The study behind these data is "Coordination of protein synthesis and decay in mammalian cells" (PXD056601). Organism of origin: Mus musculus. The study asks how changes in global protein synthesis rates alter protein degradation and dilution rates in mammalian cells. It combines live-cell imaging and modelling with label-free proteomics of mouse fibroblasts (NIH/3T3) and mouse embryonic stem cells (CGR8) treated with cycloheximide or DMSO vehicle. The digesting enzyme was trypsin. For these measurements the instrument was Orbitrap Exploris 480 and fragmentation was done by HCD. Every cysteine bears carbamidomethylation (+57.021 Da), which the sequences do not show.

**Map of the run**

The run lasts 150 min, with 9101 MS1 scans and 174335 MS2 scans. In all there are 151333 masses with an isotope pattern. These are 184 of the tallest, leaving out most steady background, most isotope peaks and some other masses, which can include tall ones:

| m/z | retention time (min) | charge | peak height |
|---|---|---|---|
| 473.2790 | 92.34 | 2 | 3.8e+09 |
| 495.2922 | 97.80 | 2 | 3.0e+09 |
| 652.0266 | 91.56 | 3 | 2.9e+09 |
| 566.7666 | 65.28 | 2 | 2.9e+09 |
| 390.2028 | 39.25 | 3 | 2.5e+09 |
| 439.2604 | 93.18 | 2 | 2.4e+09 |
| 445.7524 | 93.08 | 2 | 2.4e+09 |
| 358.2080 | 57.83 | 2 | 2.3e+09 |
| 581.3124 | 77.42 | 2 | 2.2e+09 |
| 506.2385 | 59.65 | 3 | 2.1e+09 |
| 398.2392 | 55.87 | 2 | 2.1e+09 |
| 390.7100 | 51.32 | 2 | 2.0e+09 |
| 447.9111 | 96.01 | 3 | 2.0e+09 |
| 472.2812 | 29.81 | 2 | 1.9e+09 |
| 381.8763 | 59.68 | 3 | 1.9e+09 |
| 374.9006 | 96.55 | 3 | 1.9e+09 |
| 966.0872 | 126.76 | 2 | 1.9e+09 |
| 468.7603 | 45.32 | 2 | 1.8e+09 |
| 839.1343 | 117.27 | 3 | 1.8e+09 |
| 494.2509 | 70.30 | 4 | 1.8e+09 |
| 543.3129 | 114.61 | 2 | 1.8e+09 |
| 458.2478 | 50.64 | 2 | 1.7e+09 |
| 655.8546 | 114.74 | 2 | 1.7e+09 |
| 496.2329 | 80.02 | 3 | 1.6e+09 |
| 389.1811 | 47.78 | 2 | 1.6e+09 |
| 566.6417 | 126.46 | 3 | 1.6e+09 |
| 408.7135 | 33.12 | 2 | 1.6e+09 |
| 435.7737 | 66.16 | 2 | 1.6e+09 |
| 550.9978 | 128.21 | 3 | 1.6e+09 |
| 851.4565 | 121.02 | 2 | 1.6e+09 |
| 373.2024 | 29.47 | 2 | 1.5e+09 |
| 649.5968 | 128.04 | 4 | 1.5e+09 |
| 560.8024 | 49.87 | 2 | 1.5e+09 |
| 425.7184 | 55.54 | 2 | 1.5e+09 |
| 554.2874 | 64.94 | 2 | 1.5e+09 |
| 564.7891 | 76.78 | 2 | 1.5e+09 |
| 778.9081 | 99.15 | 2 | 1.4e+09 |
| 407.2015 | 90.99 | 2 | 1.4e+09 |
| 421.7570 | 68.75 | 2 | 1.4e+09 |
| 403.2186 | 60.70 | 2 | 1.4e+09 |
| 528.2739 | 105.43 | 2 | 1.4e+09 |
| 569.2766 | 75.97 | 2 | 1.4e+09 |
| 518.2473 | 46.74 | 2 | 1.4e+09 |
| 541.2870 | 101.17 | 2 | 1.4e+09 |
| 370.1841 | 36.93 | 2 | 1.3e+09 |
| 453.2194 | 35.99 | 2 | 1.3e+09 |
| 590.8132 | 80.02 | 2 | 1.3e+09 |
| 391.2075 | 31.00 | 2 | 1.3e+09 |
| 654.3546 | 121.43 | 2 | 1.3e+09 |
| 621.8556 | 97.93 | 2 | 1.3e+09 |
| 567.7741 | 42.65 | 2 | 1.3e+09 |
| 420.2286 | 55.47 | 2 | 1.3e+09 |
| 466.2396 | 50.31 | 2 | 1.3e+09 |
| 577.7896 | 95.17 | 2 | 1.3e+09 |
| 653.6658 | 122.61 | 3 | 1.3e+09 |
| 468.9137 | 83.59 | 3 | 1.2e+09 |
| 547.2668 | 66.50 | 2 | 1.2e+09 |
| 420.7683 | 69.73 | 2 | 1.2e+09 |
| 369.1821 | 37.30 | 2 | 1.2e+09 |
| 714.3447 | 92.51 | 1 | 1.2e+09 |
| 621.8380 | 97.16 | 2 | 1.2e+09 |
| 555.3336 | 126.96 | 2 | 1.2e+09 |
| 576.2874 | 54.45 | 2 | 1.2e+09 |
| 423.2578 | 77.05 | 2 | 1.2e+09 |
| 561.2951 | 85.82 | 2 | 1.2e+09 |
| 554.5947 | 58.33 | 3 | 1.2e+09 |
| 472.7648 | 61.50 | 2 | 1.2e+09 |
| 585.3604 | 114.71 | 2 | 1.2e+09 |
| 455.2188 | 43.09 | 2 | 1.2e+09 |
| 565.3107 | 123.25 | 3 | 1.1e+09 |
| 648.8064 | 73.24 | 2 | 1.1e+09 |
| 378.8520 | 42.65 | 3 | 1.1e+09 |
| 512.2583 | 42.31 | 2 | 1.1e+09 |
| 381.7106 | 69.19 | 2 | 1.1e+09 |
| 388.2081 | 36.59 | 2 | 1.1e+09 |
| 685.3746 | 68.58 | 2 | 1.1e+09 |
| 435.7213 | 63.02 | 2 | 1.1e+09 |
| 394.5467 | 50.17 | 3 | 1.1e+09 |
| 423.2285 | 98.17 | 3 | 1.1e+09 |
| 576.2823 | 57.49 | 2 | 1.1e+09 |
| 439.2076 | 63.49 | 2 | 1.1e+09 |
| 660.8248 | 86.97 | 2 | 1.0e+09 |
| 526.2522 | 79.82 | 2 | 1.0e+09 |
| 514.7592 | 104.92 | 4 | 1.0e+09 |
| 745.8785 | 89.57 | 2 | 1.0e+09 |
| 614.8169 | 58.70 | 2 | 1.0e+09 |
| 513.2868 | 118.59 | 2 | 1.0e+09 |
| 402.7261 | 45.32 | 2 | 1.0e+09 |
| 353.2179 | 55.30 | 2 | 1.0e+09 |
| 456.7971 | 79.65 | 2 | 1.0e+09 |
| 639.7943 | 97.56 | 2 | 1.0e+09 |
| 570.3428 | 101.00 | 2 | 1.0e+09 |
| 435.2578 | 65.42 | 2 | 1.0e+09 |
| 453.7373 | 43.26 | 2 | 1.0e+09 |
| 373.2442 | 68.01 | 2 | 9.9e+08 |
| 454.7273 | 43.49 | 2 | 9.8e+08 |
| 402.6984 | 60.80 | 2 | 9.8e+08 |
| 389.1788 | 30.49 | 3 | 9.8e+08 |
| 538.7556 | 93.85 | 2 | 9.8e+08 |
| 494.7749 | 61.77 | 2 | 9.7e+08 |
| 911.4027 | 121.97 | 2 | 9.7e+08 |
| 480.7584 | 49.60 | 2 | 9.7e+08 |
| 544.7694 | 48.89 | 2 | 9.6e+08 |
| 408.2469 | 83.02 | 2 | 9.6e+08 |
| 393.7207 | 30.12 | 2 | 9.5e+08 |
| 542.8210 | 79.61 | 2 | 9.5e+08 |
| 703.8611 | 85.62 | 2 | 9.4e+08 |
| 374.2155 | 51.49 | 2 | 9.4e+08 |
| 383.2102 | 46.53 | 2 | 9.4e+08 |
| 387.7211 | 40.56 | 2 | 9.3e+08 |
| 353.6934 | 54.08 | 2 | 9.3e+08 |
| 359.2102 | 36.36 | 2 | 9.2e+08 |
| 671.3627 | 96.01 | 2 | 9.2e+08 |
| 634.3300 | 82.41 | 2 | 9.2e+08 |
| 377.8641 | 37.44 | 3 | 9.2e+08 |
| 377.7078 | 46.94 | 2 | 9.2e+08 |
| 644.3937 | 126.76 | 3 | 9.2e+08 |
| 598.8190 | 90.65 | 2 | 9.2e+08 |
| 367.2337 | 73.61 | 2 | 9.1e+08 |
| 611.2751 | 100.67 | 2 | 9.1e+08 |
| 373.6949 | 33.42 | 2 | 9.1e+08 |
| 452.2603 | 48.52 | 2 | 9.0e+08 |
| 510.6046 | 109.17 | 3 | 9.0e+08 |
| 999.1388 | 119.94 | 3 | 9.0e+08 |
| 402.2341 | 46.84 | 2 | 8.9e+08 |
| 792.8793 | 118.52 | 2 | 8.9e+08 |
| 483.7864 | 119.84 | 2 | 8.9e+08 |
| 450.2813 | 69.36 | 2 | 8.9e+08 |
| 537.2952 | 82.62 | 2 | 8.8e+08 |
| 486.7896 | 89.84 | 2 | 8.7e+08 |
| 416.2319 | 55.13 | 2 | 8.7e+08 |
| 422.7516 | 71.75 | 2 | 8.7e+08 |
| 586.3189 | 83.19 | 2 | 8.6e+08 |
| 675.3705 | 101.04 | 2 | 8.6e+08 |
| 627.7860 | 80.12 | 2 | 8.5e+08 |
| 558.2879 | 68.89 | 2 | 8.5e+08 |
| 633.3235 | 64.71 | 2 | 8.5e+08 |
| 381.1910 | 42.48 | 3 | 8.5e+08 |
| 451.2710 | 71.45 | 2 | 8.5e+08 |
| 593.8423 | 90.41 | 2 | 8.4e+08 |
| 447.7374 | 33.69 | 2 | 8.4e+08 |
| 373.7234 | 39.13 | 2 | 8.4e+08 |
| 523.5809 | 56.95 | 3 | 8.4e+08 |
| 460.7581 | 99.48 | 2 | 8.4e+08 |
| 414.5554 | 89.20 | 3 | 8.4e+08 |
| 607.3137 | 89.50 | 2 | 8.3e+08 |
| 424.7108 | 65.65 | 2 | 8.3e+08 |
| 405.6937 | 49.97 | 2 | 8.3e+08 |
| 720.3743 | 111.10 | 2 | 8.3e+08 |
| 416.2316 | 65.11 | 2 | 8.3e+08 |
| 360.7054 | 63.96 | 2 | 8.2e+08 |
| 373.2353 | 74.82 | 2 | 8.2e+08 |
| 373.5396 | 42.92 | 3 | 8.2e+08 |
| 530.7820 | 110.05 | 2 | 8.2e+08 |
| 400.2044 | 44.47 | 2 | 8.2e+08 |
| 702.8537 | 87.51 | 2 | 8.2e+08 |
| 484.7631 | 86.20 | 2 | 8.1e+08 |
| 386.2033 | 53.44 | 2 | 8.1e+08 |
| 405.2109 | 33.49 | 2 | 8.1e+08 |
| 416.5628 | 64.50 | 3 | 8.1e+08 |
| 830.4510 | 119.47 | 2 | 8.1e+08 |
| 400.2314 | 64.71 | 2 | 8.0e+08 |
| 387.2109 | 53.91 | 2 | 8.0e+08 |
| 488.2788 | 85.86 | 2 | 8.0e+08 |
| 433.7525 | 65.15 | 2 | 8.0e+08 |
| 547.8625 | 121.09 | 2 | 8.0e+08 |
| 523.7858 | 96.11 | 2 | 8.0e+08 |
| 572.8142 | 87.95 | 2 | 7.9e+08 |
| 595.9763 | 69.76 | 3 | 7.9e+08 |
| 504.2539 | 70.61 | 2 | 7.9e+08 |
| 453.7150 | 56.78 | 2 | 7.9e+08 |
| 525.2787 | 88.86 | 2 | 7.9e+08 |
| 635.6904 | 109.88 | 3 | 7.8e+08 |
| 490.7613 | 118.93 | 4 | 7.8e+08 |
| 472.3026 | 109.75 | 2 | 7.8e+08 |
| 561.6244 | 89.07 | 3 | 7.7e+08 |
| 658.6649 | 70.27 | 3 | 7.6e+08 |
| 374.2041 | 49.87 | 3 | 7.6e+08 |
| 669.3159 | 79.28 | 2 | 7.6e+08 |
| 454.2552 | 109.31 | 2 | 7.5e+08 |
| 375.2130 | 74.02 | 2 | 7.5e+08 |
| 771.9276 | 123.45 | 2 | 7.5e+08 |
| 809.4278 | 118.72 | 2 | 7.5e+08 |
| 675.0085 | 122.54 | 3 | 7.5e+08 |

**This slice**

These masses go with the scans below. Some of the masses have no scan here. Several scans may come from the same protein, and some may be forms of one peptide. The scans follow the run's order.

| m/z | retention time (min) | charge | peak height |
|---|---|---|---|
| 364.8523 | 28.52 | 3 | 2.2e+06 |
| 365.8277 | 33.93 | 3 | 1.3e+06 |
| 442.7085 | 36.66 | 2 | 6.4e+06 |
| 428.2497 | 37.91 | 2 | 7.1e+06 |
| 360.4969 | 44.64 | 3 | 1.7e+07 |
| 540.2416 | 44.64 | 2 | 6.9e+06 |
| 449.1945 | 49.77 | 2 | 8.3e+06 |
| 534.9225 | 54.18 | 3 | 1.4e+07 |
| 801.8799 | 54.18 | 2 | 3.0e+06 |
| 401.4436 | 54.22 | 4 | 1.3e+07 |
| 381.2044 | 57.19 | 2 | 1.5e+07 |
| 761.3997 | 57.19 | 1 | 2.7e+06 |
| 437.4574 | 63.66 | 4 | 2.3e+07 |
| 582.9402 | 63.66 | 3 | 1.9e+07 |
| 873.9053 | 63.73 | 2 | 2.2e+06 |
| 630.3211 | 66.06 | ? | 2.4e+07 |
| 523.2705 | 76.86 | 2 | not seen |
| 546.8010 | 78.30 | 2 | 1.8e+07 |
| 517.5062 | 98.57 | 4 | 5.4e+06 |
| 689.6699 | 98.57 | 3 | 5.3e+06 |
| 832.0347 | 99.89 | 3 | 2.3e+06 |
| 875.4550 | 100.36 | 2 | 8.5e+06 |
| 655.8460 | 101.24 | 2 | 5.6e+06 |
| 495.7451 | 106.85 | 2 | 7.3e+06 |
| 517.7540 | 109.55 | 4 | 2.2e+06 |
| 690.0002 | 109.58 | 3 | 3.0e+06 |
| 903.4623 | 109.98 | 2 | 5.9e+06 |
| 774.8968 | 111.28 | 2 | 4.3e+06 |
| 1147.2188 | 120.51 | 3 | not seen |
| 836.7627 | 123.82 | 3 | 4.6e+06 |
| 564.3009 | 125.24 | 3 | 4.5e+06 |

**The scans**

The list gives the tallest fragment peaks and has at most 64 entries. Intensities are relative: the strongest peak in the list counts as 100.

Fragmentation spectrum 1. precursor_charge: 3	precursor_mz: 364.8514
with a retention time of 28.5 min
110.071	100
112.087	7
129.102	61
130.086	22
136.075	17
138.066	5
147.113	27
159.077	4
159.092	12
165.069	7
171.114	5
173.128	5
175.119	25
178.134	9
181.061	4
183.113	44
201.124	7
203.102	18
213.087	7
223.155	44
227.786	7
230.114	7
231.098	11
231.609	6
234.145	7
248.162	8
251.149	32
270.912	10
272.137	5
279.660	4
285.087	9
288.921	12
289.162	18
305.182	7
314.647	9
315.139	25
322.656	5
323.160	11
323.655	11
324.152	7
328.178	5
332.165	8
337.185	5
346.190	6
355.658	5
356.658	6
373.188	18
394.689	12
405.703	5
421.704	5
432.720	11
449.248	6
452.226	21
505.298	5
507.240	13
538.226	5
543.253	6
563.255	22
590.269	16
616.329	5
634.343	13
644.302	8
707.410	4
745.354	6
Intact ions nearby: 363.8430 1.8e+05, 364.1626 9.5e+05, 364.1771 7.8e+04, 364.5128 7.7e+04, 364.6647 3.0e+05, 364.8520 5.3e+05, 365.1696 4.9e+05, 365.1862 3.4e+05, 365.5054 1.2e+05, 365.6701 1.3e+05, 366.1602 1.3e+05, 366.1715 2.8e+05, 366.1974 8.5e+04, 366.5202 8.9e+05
Candidate sequences:
  HIPTHSDASK: very strong, 99%
Peak labels:
mz,ion
110.071,immonium H
129.102,y1-H2O
130.086,y1-NH3
147.113,y1
223.155,a2
234.145,y2
251.149,b2
305.182,y3
322.656,y6^2
394.689,b7^2
421.704,y8^2
449.248,b4
507.240,y5
538.226,PTHSD internal
644.302,y6
745.354,y7

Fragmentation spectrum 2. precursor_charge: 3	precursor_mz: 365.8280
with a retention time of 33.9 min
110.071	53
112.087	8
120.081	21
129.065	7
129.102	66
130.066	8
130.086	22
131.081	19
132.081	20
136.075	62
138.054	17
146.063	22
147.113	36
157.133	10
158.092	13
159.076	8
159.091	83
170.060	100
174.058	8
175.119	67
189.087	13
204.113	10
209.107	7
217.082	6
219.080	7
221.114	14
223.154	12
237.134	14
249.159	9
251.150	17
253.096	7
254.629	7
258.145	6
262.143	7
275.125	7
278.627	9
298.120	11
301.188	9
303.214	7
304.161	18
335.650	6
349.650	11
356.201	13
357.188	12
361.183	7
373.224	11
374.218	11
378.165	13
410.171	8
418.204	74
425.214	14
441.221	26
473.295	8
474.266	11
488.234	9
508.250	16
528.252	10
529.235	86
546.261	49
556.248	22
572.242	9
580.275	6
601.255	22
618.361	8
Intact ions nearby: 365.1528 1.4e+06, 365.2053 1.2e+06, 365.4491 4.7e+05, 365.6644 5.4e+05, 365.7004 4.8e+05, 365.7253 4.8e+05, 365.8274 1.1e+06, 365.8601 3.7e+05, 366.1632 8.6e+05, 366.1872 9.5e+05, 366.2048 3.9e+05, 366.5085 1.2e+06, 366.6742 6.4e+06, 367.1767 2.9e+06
Candidate sequences:
  YIAM(+15.99)CHER: very strong, 99%
Peak labels:
mz,ion
110.071,immonium H
112.087,immonium R-NH3
136.075,immonium Y
158.092,y1-NH3
175.119,y1
221.114,y3^2
249.159,a2
304.161,y2
441.221,y3
601.255,y4

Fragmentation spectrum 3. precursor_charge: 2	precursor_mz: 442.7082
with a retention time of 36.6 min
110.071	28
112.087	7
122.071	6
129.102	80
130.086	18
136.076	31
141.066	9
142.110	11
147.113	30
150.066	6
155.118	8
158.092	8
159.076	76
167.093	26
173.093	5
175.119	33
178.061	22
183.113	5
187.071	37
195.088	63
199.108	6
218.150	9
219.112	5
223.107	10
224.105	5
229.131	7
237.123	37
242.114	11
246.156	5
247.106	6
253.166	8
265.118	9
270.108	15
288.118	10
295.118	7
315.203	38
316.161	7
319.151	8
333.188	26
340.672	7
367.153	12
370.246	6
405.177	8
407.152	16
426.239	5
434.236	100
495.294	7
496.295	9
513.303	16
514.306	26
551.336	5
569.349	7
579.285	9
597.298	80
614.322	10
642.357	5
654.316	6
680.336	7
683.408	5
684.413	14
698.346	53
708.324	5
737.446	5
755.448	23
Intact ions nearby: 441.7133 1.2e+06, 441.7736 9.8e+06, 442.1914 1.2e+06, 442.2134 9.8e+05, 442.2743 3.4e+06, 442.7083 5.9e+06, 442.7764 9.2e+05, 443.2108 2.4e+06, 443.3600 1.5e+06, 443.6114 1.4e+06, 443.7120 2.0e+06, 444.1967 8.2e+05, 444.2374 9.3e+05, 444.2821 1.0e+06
Candidate sequences:
  DATYTSAR: very strong, 99%
Peak labels:
mz,ion
112.087,immonium R-NH3
136.076,immonium Y
158.092,y1-NH3
159.076,a2
173.093,AT internal
175.119,y1
187.071,b2
229.131,y2-NH3
237.123,TY-CO internal
246.156,y2
247.106,TY-H2O internal
265.118,TY internal
270.108,b3-H2O
288.118,b3
316.161,y3-NH3
333.188,y3
340.672,y6-H2O^2
434.236,y4
579.285,y5-H2O
597.298,y5
680.336,y6-H2O
698.346,y6
Likely interfering peptide: KAAVPTPAK, 2+, precursor 441.77. Ions: y1 147.113, y2 218.150, y3 315.203, b4 370.246, y5 513.303, y7 683.408

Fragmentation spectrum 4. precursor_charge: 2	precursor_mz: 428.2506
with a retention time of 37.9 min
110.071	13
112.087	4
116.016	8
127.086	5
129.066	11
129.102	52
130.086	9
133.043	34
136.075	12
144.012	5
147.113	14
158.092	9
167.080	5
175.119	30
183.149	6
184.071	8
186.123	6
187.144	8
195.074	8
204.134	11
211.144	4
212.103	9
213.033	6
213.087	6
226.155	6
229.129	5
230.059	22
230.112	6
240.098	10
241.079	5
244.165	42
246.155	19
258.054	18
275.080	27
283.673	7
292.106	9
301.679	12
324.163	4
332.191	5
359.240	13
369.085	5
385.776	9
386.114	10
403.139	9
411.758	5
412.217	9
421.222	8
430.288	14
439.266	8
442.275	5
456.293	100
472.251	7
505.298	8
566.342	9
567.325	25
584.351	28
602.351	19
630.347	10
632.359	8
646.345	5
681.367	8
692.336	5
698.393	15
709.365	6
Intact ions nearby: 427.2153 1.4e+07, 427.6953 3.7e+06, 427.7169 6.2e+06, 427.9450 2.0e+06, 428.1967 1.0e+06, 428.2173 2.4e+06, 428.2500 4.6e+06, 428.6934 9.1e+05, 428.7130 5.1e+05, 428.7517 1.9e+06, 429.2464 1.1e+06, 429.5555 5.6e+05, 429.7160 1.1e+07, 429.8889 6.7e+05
Candidate sequences: no confident match

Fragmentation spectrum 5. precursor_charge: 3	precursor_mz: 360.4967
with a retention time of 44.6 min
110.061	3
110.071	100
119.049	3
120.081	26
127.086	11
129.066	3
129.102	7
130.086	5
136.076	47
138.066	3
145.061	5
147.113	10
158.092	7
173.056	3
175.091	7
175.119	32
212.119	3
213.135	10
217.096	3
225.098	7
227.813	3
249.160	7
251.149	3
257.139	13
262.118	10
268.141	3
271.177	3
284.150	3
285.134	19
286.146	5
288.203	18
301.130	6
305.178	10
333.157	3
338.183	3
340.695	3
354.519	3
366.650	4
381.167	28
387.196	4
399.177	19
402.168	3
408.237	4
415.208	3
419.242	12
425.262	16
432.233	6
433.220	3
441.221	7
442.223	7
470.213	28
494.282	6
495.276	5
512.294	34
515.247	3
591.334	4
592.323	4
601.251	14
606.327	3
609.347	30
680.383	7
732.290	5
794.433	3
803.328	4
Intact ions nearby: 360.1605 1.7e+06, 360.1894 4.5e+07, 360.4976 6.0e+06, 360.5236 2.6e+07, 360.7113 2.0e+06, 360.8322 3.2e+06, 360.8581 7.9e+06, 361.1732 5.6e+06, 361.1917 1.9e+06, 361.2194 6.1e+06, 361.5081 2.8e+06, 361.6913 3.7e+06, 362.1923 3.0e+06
Relative to scan 2, this peptide measures about 15.99 Da lighter. Shared peaks include scan 2's y1, y3 and y4.
Candidate sequences:
  YIAMCHER: very strong, 99%
Peak labels:
mz,ion
110.071,immonium H
136.076,immonium Y
158.092,y1-NH3
175.119,y1
249.160,a2
301.130,y4^2
366.650,y5^2
402.168,y6^2
441.221,y3
601.251,y4
732.290,y5
803.328,y6
Likely interfering peptide: HFNAPSHIR, 3+, precursor 360.19. Ions: b2 285.134, y2 288.203, b3 399.177, y3 425.262, b4 470.213, y4 512.294, y5 609.347, y6 680.383, y7 794.433

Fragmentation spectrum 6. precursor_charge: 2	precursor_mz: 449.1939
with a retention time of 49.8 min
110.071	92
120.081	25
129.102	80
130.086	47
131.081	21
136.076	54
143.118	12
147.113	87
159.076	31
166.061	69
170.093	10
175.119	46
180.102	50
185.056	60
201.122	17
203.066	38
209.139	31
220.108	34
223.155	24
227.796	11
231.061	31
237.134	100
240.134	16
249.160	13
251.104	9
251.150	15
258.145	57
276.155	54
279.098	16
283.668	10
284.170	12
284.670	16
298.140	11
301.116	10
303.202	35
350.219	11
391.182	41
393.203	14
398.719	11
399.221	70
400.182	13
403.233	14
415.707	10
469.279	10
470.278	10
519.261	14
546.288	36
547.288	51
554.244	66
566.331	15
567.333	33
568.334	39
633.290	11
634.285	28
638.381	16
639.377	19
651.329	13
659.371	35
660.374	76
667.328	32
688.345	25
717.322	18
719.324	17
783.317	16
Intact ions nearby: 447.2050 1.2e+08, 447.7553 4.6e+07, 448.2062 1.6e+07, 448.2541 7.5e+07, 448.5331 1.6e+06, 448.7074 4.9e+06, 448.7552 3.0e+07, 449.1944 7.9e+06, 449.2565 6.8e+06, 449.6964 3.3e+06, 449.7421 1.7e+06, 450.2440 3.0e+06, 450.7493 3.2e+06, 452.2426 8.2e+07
Candidate sequences:
  DDLYDEK: very strong, 99%
Peak labels:
mz,ion
129.102,y1-H2O
130.086,y1-NH3
136.076,immonium Y
147.113,y1
203.066,a2
231.061,b2
258.145,y2-H2O
276.155,y2
391.182,y3
554.244,y4
667.328,y5

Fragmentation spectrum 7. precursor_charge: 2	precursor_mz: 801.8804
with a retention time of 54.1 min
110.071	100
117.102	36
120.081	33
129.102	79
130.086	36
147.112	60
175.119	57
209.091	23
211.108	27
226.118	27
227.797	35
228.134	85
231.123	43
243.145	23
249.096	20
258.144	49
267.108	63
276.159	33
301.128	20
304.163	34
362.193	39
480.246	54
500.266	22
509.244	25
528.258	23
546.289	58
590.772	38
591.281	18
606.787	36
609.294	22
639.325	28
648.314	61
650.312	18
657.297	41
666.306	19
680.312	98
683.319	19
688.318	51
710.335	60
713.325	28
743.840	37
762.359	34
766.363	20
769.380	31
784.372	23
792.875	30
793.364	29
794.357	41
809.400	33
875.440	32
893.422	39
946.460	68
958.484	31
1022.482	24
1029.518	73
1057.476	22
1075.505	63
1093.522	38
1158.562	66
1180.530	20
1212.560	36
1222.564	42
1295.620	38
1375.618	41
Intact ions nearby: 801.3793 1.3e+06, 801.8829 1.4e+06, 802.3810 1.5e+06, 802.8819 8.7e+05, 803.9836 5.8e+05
Candidate sequences:
  VQYHEHVTEGFEK: very strong, 99%
Peak labels:
mz,ion
110.071,immonium H
120.081,immonium F
129.102,y1-H2O
130.086,y1-NH3
147.112,y1
211.108,b2-NH3
228.134,b2
249.096,HE-H2O internal
258.144,y2-H2O
267.108,HE internal
276.159,y2
301.128,YH internal
480.246,y4
528.258,b4
590.772,b10^2
591.281,y5-H2O
606.787,y10^2
609.294,y5
657.297,b5
688.318,y11^2
710.335,y6
743.840,y12-NH3^2
766.363,a6
792.875,precursor-H2O^2
793.364,precursor-NH3^2
794.357,b6
809.400,y7
893.422,b7
946.460,y8
1057.476,y9-H2O
1075.505,y9
1180.530,b10
1212.560,y10
1375.618,y11

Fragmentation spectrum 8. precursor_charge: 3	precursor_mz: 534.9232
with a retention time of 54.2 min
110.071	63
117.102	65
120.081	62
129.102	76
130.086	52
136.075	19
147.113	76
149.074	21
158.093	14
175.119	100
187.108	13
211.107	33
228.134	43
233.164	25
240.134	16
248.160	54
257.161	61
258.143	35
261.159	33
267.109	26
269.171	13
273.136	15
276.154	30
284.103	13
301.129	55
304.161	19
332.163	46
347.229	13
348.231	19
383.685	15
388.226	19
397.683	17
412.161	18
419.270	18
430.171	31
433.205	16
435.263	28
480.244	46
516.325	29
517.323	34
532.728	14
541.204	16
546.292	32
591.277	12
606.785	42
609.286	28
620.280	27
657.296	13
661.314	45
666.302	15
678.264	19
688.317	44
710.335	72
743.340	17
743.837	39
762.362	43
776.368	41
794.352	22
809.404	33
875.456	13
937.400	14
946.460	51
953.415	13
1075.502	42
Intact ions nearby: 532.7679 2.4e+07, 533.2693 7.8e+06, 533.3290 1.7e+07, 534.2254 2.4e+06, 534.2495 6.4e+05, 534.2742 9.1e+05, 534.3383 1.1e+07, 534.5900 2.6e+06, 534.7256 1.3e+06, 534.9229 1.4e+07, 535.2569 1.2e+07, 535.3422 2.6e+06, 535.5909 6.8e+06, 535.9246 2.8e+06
The same neutral mass as scan 7, at another charge and at about the same time. Recurring here: that scan's y4, y5, y6, y7, y8, y9, y10^2 and y11^2.
Candidate sequences:
  VQYHEHVTEGFEK: very strong, 99%
Peak labels:
mz,ion
110.071,immonium H
120.081,immonium F
129.102,y1-H2O
130.086,y1-NH3
136.075,immonium Y
147.113,y1
211.107,b2-NH3
228.134,b2
258.143,y2-H2O
267.109,HE internal
273.136,YH-CO internal
276.154,y2
301.129,YH internal
397.683,b6^2
412.161,YHE-H2O internal
430.171,YHE internal
480.244,y4
591.277,y5-H2O
606.785,y10^2
609.286,y5
657.296,b5
688.317,y11^2
710.335,y6
743.340,y12-H2O^2
743.837,y12-NH3^2
794.352,b6
809.404,y7
946.460,y8
1075.502,y9

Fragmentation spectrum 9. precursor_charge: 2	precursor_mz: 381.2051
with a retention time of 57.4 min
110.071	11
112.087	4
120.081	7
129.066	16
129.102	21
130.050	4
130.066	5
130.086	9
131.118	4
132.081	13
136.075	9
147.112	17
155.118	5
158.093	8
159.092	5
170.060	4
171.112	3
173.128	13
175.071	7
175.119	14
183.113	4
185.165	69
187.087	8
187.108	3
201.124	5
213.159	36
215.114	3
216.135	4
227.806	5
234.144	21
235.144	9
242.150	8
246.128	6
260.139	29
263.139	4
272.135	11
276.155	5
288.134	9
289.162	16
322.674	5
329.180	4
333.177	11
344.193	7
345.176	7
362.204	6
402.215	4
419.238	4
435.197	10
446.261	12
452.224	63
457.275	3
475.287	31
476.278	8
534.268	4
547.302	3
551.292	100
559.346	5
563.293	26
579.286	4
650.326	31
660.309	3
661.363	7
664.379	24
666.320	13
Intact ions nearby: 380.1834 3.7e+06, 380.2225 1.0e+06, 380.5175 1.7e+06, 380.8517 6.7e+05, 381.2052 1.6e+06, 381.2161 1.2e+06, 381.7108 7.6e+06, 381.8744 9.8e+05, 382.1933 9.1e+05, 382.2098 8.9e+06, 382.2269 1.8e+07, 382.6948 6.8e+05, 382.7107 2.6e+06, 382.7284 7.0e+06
Candidate sequences:
  DSLLGEK: strong, 90%
Peak labels:
mz,ion
129.102,y1-H2O
130.086,y1-NH3
147.112,y1
175.071,a2
276.155,y2
333.177,y3
446.261,y4
559.346,y5

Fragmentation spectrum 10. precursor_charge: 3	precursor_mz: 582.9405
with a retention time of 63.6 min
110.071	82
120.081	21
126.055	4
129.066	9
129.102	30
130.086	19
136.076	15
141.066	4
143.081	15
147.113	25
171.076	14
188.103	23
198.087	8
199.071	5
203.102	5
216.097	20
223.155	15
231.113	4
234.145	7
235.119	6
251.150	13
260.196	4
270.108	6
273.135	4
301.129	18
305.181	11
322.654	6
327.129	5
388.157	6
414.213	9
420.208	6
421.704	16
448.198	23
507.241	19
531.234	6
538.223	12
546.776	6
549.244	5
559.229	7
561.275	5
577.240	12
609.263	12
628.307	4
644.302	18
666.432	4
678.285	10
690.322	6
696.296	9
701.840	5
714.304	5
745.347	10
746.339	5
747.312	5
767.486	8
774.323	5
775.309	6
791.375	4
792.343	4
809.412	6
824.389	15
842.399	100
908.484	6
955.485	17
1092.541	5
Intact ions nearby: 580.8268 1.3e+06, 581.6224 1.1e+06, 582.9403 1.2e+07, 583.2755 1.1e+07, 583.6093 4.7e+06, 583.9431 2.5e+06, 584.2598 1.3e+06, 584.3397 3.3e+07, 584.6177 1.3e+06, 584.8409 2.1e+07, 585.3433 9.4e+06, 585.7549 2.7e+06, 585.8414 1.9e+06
Relative to scan 1, this peptide measures about 654.27 Da heavier. Shared peaks include scan 1's y1, y2, y3, y5, y6, y6^2, y7 and y8^2.
Candidate sequences:
  NTEFYHIPTHSDASK: very strong, 99%
Peak labels:
mz,ion
110.071,immonium H
120.081,immonium F
129.102,y1-H2O
130.086,y1-NH3
136.076,immonium Y
147.113,y1
188.103,a2
198.087,b2-H2O
199.071,b2-NH3
216.097,b2
223.155,HI-CO internal
234.145,y2
251.150,HI internal
273.135,YH-CO internal
301.129,YH internal
305.181,y3
322.654,y6^2
327.129,b3-H2O
388.157,b6-NH3^2
414.213,YHI internal
420.208,y4
421.704,y8^2
448.198,FYH internal
507.241,y5
538.223,PTHSD internal
546.776,y10^2
577.240,EFYH internal
609.263,PTHSDA internal
628.307,y11^2
644.302,y6
701.840,y12^2
745.347,y7
774.323,b6-H2O
775.309,b6-NH3
824.389,y8-H2O
842.399,y8
955.485,y9
1092.541,y10

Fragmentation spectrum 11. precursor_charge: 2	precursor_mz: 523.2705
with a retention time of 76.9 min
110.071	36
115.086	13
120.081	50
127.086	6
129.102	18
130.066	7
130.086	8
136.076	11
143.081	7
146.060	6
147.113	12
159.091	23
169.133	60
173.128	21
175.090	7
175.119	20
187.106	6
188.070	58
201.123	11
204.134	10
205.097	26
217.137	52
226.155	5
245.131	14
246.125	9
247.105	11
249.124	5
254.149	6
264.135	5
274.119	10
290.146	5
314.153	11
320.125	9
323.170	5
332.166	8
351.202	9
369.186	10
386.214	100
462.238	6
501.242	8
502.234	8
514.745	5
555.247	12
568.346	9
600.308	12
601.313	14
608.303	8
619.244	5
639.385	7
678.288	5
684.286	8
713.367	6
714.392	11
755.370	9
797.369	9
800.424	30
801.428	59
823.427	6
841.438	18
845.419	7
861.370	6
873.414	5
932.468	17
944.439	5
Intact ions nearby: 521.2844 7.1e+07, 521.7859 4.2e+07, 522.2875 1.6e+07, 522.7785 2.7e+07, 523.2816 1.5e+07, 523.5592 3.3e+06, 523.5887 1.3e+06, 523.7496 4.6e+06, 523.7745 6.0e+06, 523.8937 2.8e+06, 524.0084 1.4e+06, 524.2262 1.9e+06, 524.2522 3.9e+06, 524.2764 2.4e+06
Candidate sequences:
  TVMVIPDDR: strong, 90%
Peak labels:
mz,ion
173.128,a2
175.119,y1
201.123,b2
290.146,y2
314.153,b3-H2O
332.166,b3
502.234,y4
845.419,y7
Likely interfering peptide: IMSIVDPNR, 2+, precursor 522.78. Ions: b2 245.131, y3 386.214, y4 501.242, y5 600.308, y7 800.424

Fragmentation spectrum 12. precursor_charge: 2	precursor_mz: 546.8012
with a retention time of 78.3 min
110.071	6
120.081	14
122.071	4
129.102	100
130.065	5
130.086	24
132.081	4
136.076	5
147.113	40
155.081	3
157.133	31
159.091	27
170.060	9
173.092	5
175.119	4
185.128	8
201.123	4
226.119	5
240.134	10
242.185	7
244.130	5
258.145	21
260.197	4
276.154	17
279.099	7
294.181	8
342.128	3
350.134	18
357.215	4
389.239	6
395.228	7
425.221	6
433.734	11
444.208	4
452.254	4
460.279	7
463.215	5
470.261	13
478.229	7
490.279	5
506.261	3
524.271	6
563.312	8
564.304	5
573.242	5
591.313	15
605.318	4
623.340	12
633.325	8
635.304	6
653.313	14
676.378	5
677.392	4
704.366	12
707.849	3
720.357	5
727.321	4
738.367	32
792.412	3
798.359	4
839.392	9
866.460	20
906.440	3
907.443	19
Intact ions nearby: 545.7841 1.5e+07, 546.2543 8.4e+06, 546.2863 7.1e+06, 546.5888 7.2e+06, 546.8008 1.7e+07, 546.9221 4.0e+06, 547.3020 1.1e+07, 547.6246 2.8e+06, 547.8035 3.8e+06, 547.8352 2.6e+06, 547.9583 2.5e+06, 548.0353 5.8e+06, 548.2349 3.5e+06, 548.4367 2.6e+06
Candidate sequences:
  (+42.01)-ALKDYAIEK: very strong, 99%
Peak labels:
mz,ion
129.102,y1-H2O
130.086,y1-NH3
136.076,immonium Y
147.113,y1
258.145,y2-H2O
276.154,y2
350.134,DYA internal
357.215,LKD internal
389.239,y3
425.221,y7-NH3^2
433.734,y7^2
452.254,b4-H2O
460.279,y4
463.215,DYAI internal
470.261,b4
478.229,KDYA internal
490.279,y8^2
623.340,y5
633.325,b5
704.366,b6
720.357,y6-H2O
738.367,y6
866.460,y7
Likely interfering peptide: AEKDEPGAWEETFK, 3+, precursor 546.25. Ions: y2 294.181, y3 395.228, b4 444.208, y4 524.271, y5 653.313, b7 727.321, b8 798.359, y6 839.392

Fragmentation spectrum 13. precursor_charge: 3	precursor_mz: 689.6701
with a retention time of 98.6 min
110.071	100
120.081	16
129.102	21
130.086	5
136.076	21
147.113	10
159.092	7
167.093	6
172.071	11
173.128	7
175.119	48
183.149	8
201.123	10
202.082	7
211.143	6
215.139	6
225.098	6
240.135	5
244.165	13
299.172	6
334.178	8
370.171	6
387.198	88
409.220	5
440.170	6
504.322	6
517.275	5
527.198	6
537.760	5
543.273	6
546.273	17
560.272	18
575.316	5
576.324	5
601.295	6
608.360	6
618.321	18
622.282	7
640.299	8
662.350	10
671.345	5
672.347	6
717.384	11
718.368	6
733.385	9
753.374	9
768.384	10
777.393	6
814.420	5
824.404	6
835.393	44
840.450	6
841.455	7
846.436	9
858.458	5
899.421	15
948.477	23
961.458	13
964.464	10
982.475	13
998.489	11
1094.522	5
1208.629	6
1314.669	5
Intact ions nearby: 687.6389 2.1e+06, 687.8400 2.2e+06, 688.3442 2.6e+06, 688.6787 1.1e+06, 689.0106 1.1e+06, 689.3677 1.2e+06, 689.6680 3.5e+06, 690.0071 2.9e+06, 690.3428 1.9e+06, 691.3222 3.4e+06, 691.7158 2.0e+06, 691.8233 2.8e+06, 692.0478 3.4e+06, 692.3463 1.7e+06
Candidate sequences:
  NGMHSLIATGHLFSVDPDR: very strong, 99%
Peak labels:
mz,ion
110.071,immonium H
120.081,immonium F
172.071,b2
173.128,SL-CO internal
175.119,y1
201.123,SL internal
225.098,HS internal
334.178,FSV internal
370.171,y3-NH3
387.198,y3
409.220,TGHL internal
440.170,b4
527.198,b5
543.273,y9^2
560.272,b11^2
601.295,y5
622.282,b6-H2O
753.374,b7
814.420,y15^2
824.404,b8
835.393,y7
948.477,y8
964.464,b10-H2O
982.475,b10
Likely interfering peptide: SNPVHEIQSLDEVTNLDR, 3+, precursor 689.34. Ions: b2 202.082, y4 517.275, y5 618.321, y6 717.384, b7 777.393, y7 846.436, y8 961.458

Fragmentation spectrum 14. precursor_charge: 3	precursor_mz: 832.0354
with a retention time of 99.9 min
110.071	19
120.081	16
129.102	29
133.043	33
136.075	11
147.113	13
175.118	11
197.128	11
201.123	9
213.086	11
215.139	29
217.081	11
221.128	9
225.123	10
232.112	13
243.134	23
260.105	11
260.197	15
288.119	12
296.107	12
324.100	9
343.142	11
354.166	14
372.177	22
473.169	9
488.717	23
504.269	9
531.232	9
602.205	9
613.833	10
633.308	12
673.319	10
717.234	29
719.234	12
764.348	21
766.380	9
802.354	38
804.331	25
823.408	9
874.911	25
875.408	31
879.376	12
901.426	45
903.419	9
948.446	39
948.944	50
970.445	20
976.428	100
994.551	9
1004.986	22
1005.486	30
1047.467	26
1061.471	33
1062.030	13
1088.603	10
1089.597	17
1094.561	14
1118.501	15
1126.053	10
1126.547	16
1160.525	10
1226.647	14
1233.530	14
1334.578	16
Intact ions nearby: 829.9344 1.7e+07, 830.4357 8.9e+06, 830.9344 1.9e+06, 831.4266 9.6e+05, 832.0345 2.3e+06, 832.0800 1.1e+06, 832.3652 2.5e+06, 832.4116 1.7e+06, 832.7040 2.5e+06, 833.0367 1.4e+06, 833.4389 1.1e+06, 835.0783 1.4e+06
Candidate sequences:
  KPNMAMEVCVTDAAPDMEEDLK: very strong, 99%
Peak labels:
mz,ion
129.102,y1-H2O
133.043,immonium C(cam)
147.113,y1
260.197,y2
288.119,TDA internal
343.142,PNM internal
473.169,PDME internal
488.717,y8^2
504.269,y4
531.232,b9^2
633.308,y5
673.319,b6
717.234,PDMEED internal
764.348,y6
802.354,b7
879.376,y7
901.426,b8
976.428,y8
1047.467,y9
1118.501,y10
1160.525,b10
1233.530,y11
1334.578,y12

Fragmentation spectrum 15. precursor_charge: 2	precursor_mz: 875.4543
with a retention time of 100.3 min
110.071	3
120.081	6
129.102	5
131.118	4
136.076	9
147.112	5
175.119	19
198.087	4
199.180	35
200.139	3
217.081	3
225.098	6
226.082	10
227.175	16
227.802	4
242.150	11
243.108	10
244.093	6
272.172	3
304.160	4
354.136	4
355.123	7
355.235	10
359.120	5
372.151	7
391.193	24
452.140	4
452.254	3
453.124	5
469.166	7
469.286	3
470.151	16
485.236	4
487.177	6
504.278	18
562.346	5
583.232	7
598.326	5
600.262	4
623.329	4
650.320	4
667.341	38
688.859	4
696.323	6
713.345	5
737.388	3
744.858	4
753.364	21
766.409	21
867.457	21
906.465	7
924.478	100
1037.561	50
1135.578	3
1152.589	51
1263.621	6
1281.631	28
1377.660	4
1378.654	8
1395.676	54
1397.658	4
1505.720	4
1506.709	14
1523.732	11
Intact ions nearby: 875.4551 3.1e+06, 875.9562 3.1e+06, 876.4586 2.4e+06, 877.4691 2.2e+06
Candidate sequences:
  LLQNEDLGTVYLSER: very strong, 99%
Peak labels:
mz,ion
136.076,immonium Y
175.119,y1
199.180,a2
217.081,SE internal
226.082,NE-H2O internal
227.175,b2
242.150,LQ internal
243.108,QN internal
244.093,NE internal
304.160,y2
355.235,b3
359.120,NED internal
372.151,QNE internal
391.193,y3
452.254,b4-NH3
485.236,LQNE internal
487.177,QNED internal
504.278,y4
650.320,y5-NH3
667.341,y5
696.323,b6-NH3
713.345,b6
753.364,y13-H2O^2
766.409,y6
867.457,y7
906.465,y8-H2O
924.478,y8
1037.561,y9
1152.589,y10
1263.621,y11-H2O
1281.631,y11
1377.660,y12-H2O
1378.654,y12-NH3
1395.676,y12
1505.720,y13-H2O
1506.709,y13-NH3
1523.732,y13

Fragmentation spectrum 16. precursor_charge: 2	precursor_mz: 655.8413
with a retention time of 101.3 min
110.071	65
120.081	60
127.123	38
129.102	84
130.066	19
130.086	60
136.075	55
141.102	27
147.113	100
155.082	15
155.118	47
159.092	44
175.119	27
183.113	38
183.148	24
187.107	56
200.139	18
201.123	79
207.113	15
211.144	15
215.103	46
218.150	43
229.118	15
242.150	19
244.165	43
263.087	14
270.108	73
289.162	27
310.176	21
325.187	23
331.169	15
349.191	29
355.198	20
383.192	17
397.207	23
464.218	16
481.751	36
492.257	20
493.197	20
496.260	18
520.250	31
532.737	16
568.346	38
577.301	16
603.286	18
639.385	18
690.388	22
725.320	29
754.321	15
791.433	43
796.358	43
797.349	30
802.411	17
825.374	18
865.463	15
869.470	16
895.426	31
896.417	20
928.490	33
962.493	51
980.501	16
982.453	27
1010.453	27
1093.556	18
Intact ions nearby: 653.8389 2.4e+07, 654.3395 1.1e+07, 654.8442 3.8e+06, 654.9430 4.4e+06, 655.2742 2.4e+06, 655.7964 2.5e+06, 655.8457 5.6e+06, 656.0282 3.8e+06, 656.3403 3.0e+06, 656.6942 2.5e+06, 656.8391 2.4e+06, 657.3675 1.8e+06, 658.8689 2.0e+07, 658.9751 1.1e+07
Candidate sequences:
  PGDLHTLLDMAK: very strong, 99%
Peak labels:
mz,ion
110.071,immonium H
129.102,y1-H2O
130.086,y1-NH3
147.113,y1
155.082,b2
200.139,y2-H2O
201.123,y2-NH3
218.150,y2
270.108,b3
349.191,y3
355.198,a4
383.192,b4
464.218,y4
481.751,b9^2
492.257,a5
520.250,b5
577.301,y5
603.286,b6-H2O
690.388,y6
791.433,y7
928.490,y8
962.493,b9

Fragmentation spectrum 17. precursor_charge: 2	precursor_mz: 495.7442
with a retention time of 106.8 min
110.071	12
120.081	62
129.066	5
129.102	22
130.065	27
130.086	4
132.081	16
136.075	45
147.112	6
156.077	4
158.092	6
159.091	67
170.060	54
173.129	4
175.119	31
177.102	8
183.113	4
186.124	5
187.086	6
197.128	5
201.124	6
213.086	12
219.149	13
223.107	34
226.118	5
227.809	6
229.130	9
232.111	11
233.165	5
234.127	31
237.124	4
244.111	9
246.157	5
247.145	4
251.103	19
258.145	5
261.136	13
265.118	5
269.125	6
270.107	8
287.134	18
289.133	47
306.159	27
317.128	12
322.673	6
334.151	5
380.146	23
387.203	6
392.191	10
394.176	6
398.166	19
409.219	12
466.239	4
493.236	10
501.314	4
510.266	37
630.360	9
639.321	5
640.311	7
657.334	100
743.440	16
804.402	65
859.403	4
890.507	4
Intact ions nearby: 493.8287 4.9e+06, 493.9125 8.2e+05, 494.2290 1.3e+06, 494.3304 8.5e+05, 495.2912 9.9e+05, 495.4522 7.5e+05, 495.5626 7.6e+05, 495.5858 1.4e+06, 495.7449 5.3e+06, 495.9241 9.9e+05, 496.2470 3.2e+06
Candidate sequences:
  WFFTYAR: very strong, 99%
Peak labels:
mz,ion
120.081,immonium F
136.075,immonium Y
158.092,y1-NH3
159.091,immonium W
175.119,y1
229.130,y2-NH3
237.124,TY-CO internal
246.157,y2
265.118,TY internal
306.159,a2
334.151,b2
392.191,y3-NH3
409.219,y3
493.236,y4-NH3
510.266,y4
639.321,y5-H2O
640.311,y5-NH3
657.334,y5
804.402,y6

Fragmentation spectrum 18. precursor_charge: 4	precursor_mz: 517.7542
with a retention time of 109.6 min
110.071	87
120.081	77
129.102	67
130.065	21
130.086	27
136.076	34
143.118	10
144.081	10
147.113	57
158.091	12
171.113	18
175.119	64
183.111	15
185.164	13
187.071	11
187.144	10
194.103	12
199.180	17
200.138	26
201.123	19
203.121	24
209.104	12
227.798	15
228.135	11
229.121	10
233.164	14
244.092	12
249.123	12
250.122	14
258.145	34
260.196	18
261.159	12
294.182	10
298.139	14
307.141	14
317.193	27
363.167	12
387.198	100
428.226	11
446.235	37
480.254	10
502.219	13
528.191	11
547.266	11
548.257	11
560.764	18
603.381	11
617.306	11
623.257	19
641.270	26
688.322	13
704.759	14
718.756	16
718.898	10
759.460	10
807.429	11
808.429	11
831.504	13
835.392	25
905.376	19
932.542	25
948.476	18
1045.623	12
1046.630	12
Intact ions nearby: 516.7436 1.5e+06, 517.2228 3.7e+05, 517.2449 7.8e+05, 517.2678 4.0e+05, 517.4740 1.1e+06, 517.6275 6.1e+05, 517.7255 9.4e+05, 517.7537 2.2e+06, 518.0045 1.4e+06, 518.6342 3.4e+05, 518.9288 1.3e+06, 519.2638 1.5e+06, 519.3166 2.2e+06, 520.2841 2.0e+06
Against scan 13, the neutral mass is about 1.00 Da heavier. Shared peaks include scan 13's y1, y3, y7 and y8. Moved by the same mass, divided by the ion's charge: that scan's b5 to 528.191, b11^2 to 560.764.
Candidate sequences:
  N(+0.98)GMHSLIATGHLFSVDPDR: strong, 85%
Peak labels:
mz,ion
110.071,immonium H
120.081,immonium F
158.091,y1-NH3
175.119,y1
194.103,y3^2
387.198,y3
502.219,y4
528.191,b5
560.764,b11^2
617.306,b12^2
623.257,b6-H2O
641.270,b6
688.322,y6
835.392,y7
948.476,y8

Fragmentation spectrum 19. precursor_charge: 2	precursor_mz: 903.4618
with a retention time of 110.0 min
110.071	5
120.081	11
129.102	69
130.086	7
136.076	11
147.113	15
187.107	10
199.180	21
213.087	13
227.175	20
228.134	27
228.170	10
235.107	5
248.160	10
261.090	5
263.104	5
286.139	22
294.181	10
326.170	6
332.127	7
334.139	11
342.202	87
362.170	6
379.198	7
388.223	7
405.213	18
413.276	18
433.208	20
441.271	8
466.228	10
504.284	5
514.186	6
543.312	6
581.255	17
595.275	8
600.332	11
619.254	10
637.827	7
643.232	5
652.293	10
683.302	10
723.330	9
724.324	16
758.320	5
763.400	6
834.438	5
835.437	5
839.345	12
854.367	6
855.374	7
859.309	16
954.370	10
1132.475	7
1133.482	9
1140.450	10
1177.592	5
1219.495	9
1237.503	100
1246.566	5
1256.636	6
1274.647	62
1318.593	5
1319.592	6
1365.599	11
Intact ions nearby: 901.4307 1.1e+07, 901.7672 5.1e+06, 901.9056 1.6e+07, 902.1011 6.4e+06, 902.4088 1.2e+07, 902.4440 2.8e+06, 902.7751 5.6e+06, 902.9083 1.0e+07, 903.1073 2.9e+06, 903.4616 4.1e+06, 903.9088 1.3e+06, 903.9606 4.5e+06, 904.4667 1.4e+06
Candidate sequences:
  VADFVPSEESDLVGTLK: strong, 90%
Peak labels:
mz,ion
120.081,immonium F
129.102,y1-H2O
130.086,y1-NH3
147.113,y1
286.139,b3
405.213,a4
433.208,b4
637.827,y12^2
1177.592,y11
1256.636,y12-H2O
1274.647,y12

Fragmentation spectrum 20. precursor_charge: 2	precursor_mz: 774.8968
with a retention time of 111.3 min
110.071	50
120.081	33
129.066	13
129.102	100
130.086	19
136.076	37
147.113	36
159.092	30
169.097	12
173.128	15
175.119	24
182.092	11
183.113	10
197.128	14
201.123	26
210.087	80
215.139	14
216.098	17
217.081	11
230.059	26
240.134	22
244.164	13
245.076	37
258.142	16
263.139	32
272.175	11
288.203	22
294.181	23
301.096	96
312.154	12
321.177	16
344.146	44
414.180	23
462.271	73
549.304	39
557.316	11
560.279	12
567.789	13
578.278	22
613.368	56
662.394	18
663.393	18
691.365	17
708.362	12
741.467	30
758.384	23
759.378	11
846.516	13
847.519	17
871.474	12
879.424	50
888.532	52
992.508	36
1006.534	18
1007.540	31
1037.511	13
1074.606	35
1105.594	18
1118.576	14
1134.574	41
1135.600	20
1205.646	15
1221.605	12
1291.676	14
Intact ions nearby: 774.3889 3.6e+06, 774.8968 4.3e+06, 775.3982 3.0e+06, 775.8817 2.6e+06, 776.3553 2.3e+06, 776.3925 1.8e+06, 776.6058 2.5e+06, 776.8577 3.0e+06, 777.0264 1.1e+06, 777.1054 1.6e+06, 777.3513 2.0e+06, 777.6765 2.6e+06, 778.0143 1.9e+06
Candidate sequences:
  EDVMWFKPVELR: very strong, 99%
Peak labels:
mz,ion
120.081,immonium F
159.092,immonium W
175.119,y1
217.081,a2
245.076,b2
288.203,y2
344.146,b3
613.368,y5
741.467,y6
888.532,y7
1074.606,y8
1205.646,y9

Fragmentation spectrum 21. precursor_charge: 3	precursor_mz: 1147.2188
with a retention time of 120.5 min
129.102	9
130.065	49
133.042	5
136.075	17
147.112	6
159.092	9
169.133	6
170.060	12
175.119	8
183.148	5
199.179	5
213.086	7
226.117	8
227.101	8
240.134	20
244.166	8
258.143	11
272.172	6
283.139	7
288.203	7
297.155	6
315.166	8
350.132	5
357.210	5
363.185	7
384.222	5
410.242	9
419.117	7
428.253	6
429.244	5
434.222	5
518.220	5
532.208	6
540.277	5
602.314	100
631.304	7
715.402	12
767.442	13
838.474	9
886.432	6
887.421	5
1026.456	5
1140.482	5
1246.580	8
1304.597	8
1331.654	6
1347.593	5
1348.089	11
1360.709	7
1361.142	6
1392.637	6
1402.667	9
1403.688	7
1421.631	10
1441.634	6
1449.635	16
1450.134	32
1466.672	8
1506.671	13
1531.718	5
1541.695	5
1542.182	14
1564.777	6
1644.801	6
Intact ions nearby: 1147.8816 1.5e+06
Candidate sequences:
  GSLVALGFSDGQEARPEDIGWLNGYNETTGER as its M+1 isotope: weak, 40%
  GSLVALGFSDGQEARPEDIGWLN(+0.98)GYNETTGER: very weak, 30%
  GSLVALGFSDGQ(+0.98)EARPEDIGWLNGYNETTGER: very weak, 20%
The 1 Da shift has two readings: isotope or deamidation.
Peak labels, taking the likeliest candidate:
mz,ion
136.075,immonium Y
159.092,immonium W
175.119,y1
240.134,b3-H2O
258.143,b3
350.132,FSD internal
357.210,b4
410.242,b5-H2O
428.253,b5
1026.456,y9
1140.482,y10
1246.580,y22^2
1347.593,y24^2
1348.089,y24^2 isotope
1421.631,y12-H2O
1449.635,y26^2
1450.134,y26^2 isotope
1541.695,y28^2

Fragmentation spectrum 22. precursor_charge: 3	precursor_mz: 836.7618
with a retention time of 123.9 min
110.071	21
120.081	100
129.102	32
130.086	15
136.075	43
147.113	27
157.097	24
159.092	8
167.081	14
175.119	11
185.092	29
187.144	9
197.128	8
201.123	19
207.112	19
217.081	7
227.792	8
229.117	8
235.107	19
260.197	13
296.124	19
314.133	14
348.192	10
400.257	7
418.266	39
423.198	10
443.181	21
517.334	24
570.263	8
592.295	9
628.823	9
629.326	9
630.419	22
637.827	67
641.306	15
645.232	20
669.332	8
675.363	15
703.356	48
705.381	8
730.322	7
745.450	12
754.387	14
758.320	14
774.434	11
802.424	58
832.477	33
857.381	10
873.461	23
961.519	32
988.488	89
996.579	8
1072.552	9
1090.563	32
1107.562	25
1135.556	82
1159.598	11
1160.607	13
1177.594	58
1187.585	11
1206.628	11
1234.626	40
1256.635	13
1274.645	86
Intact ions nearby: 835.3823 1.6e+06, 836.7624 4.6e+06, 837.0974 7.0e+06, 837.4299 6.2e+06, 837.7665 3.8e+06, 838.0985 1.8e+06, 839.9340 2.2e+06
Relative to scan 19, the neutral mass is about 702.35 Da heavier. The peaks in common include that scan's y1, y11, y12 and y12^2. Moved by the same mass: that scan's b3 to 988.488 (b9 here), b4 to 1135.556 (b10 here).
Candidate sequences:
  AYLFAHVADFVPSEESDLVGTLK: very strong, 99%
Peak labels:
mz,ion
110.071,immonium H
120.081,immonium F
129.102,y1-H2O
130.086,y1-NH3
136.075,immonium Y
147.113,y1
157.097,VG internal
167.081,PS-H2O internal
185.092,PS internal
197.128,VP internal
201.123,y4-NH3^2
207.112,a2
217.081,SE internal
229.117,DL internal
235.107,b2
260.197,y2
296.124,PSE-H2O internal
314.133,PSE internal
348.192,b3
400.257,y4-H2O
418.266,y4
423.198,HVAD internal
517.334,y5
628.823,y12-H2O^2
629.326,y12-H2O^2 isotope
630.419,y6
637.827,y12^2
645.232,PSEESD internal
675.363,a6
703.356,b6
745.450,y7
774.434,a7
802.424,b7
832.477,y8
873.461,b8
961.519,y9
988.488,b9
1072.552,y10-H2O
1090.563,y10
1107.562,a10
1135.556,b10
1177.594,y11
1206.628,a11
1234.626,b11
1256.635,y12-H2O
1274.645,y12

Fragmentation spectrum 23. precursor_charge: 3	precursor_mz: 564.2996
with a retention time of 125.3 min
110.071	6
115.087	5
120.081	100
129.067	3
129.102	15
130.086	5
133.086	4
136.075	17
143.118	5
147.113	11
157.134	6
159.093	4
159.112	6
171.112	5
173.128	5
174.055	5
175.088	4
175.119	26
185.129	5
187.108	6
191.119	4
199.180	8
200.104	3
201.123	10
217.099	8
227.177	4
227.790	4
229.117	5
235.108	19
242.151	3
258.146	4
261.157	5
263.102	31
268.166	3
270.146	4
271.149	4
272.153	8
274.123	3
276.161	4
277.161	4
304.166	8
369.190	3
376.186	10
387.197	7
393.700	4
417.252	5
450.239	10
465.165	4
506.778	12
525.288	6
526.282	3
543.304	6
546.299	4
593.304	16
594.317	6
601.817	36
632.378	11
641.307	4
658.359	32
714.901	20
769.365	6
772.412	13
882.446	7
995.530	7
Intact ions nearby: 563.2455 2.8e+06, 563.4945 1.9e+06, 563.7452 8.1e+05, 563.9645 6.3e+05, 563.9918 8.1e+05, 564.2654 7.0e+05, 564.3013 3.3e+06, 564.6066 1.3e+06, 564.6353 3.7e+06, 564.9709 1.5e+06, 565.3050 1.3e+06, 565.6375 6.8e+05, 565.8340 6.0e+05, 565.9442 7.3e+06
Candidate sequences:
  FDLLW(+3.99)LIQDRPDR: strong, 90%
Peak labels:
mz,ion
120.081,immonium F
159.093,immonium W
175.119,y1
199.180,LL-CO internal
201.123,DL-CO internal
227.177,LL internal
229.117,DL internal
235.108,a2
242.151,IQ internal
263.102,b2
272.153,y4^2
304.166,LW(+3.99) internal
369.190,y3-H2O
376.186,b3
387.197,y3
393.700,y6^2
417.252,LLW(+3.99) internal
450.239,y7^2
506.778,y8^2
525.288,y4-H2O
543.304,y4
593.304,y9-NH3^2
601.817,y9^2
641.307,y5-NH3
658.359,y10^2
714.901,y11^2
769.365,y6-NH3
772.412,y12^2
882.446,y7-NH3
995.530,y8-NH3

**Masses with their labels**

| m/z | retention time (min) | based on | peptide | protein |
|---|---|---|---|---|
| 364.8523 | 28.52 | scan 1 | HIPTHSDASK | Pdlim5 |
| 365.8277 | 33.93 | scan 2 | YIAM(+15.99)CHER | Mcm7 |
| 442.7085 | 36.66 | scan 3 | DATYTSAR | Mcm7 |
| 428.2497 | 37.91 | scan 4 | no label | - |
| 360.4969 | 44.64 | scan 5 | YIAMCHER | Mcm7 |
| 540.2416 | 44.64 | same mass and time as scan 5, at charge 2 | YIAMCHER | Mcm7 |
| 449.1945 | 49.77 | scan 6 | DDLYDEK | Tsr1 |
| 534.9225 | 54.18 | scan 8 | VQYHEHVTEGFEK | a variant or close relative of Ptgr1 |
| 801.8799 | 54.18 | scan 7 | VQYHEHVTEGFEK | a variant or close relative of Ptgr1 |
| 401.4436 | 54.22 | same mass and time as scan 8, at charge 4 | VQYHEHVTEGFEK | a variant or close relative of Ptgr1 |
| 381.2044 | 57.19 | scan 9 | DSLLGEK | Mcm7 |
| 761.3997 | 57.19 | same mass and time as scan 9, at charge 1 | DSLLGEK | Mcm7 |
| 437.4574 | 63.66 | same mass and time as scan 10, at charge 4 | NTEFYHIPTHSDASK | Pdlim5 |
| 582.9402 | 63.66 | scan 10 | NTEFYHIPTHSDASK | Pdlim5 |
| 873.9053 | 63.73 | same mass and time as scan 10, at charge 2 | NTEFYHIPTHSDASK | Pdlim5 |
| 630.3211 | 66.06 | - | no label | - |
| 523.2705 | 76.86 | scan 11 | TVMVIPDDR | Bccip |
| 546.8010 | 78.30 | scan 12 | (+42.01)-ALKDYAIEK | Mcm7 |
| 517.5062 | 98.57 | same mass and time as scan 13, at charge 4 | NGMHSLIATGHLFSVDPDR | Tsr1 |
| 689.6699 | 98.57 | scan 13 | NGMHSLIATGHLFSVDPDR | Tsr1 |
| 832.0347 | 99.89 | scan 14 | KPNMAMEVCVTDAAPDMEEDLK | Tsr1 |
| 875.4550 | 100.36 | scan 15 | LLQNEDLGTVYLSER | Tsr1 |
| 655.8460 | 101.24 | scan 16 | PGDLHTLLDMAK | Tsr1 |
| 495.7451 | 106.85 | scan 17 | WFFTYAR | Tsr1 |
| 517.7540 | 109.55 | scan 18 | N(+0.98)GMHSLIATGHLFSVDPDR | Tsr1 |
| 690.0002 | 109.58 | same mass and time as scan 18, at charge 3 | N(+0.98)GMHSLIATGHLFSVDPDR | Tsr1 |
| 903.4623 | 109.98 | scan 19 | VADFVPSEESDLVGTLK | Tsr1 |
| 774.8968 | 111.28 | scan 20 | EDVMWFKPVELR | Tsr1 |
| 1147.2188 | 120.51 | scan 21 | GSLVALGFSDGQEARPEDIGWLNGYNETTGER as its M+1 isotope (uncertain) | Pik3r1 |
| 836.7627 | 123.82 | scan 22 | AYLFAHVADFVPSEESDLVGTLK | Tsr1 |
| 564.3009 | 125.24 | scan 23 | FDLLW(+3.99)LIQDRPDR | Mcm7 |

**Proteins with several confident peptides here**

- Scans 1 and 10: 2 peptides of PDZ and LIM domain protein 5 (Pdlim5, Q8CI51). These scans cover residues 247-261 of its 591 residues.
- Scans 2, 3, 5, 9, 12 and 23: 5 peptides of DNA replication licensing factor MCM7 (Mcm7, Q61881). These scans cover residues 2-10, 515-527, 562-569, 597-604 and 642-648 of its 719 residues.
- Scans 6, 13, 14, 15, 16, 17, 18, 19, 20 and 22: 9 peptides of Pre-rRNA-processing protein TSR1 homolog (Tsr1, Q5SWD9). These scans cover residues 102-116, 133-151, 251-273, 321-342, 455-461, 672-690 and 720-731 of its 803 residues.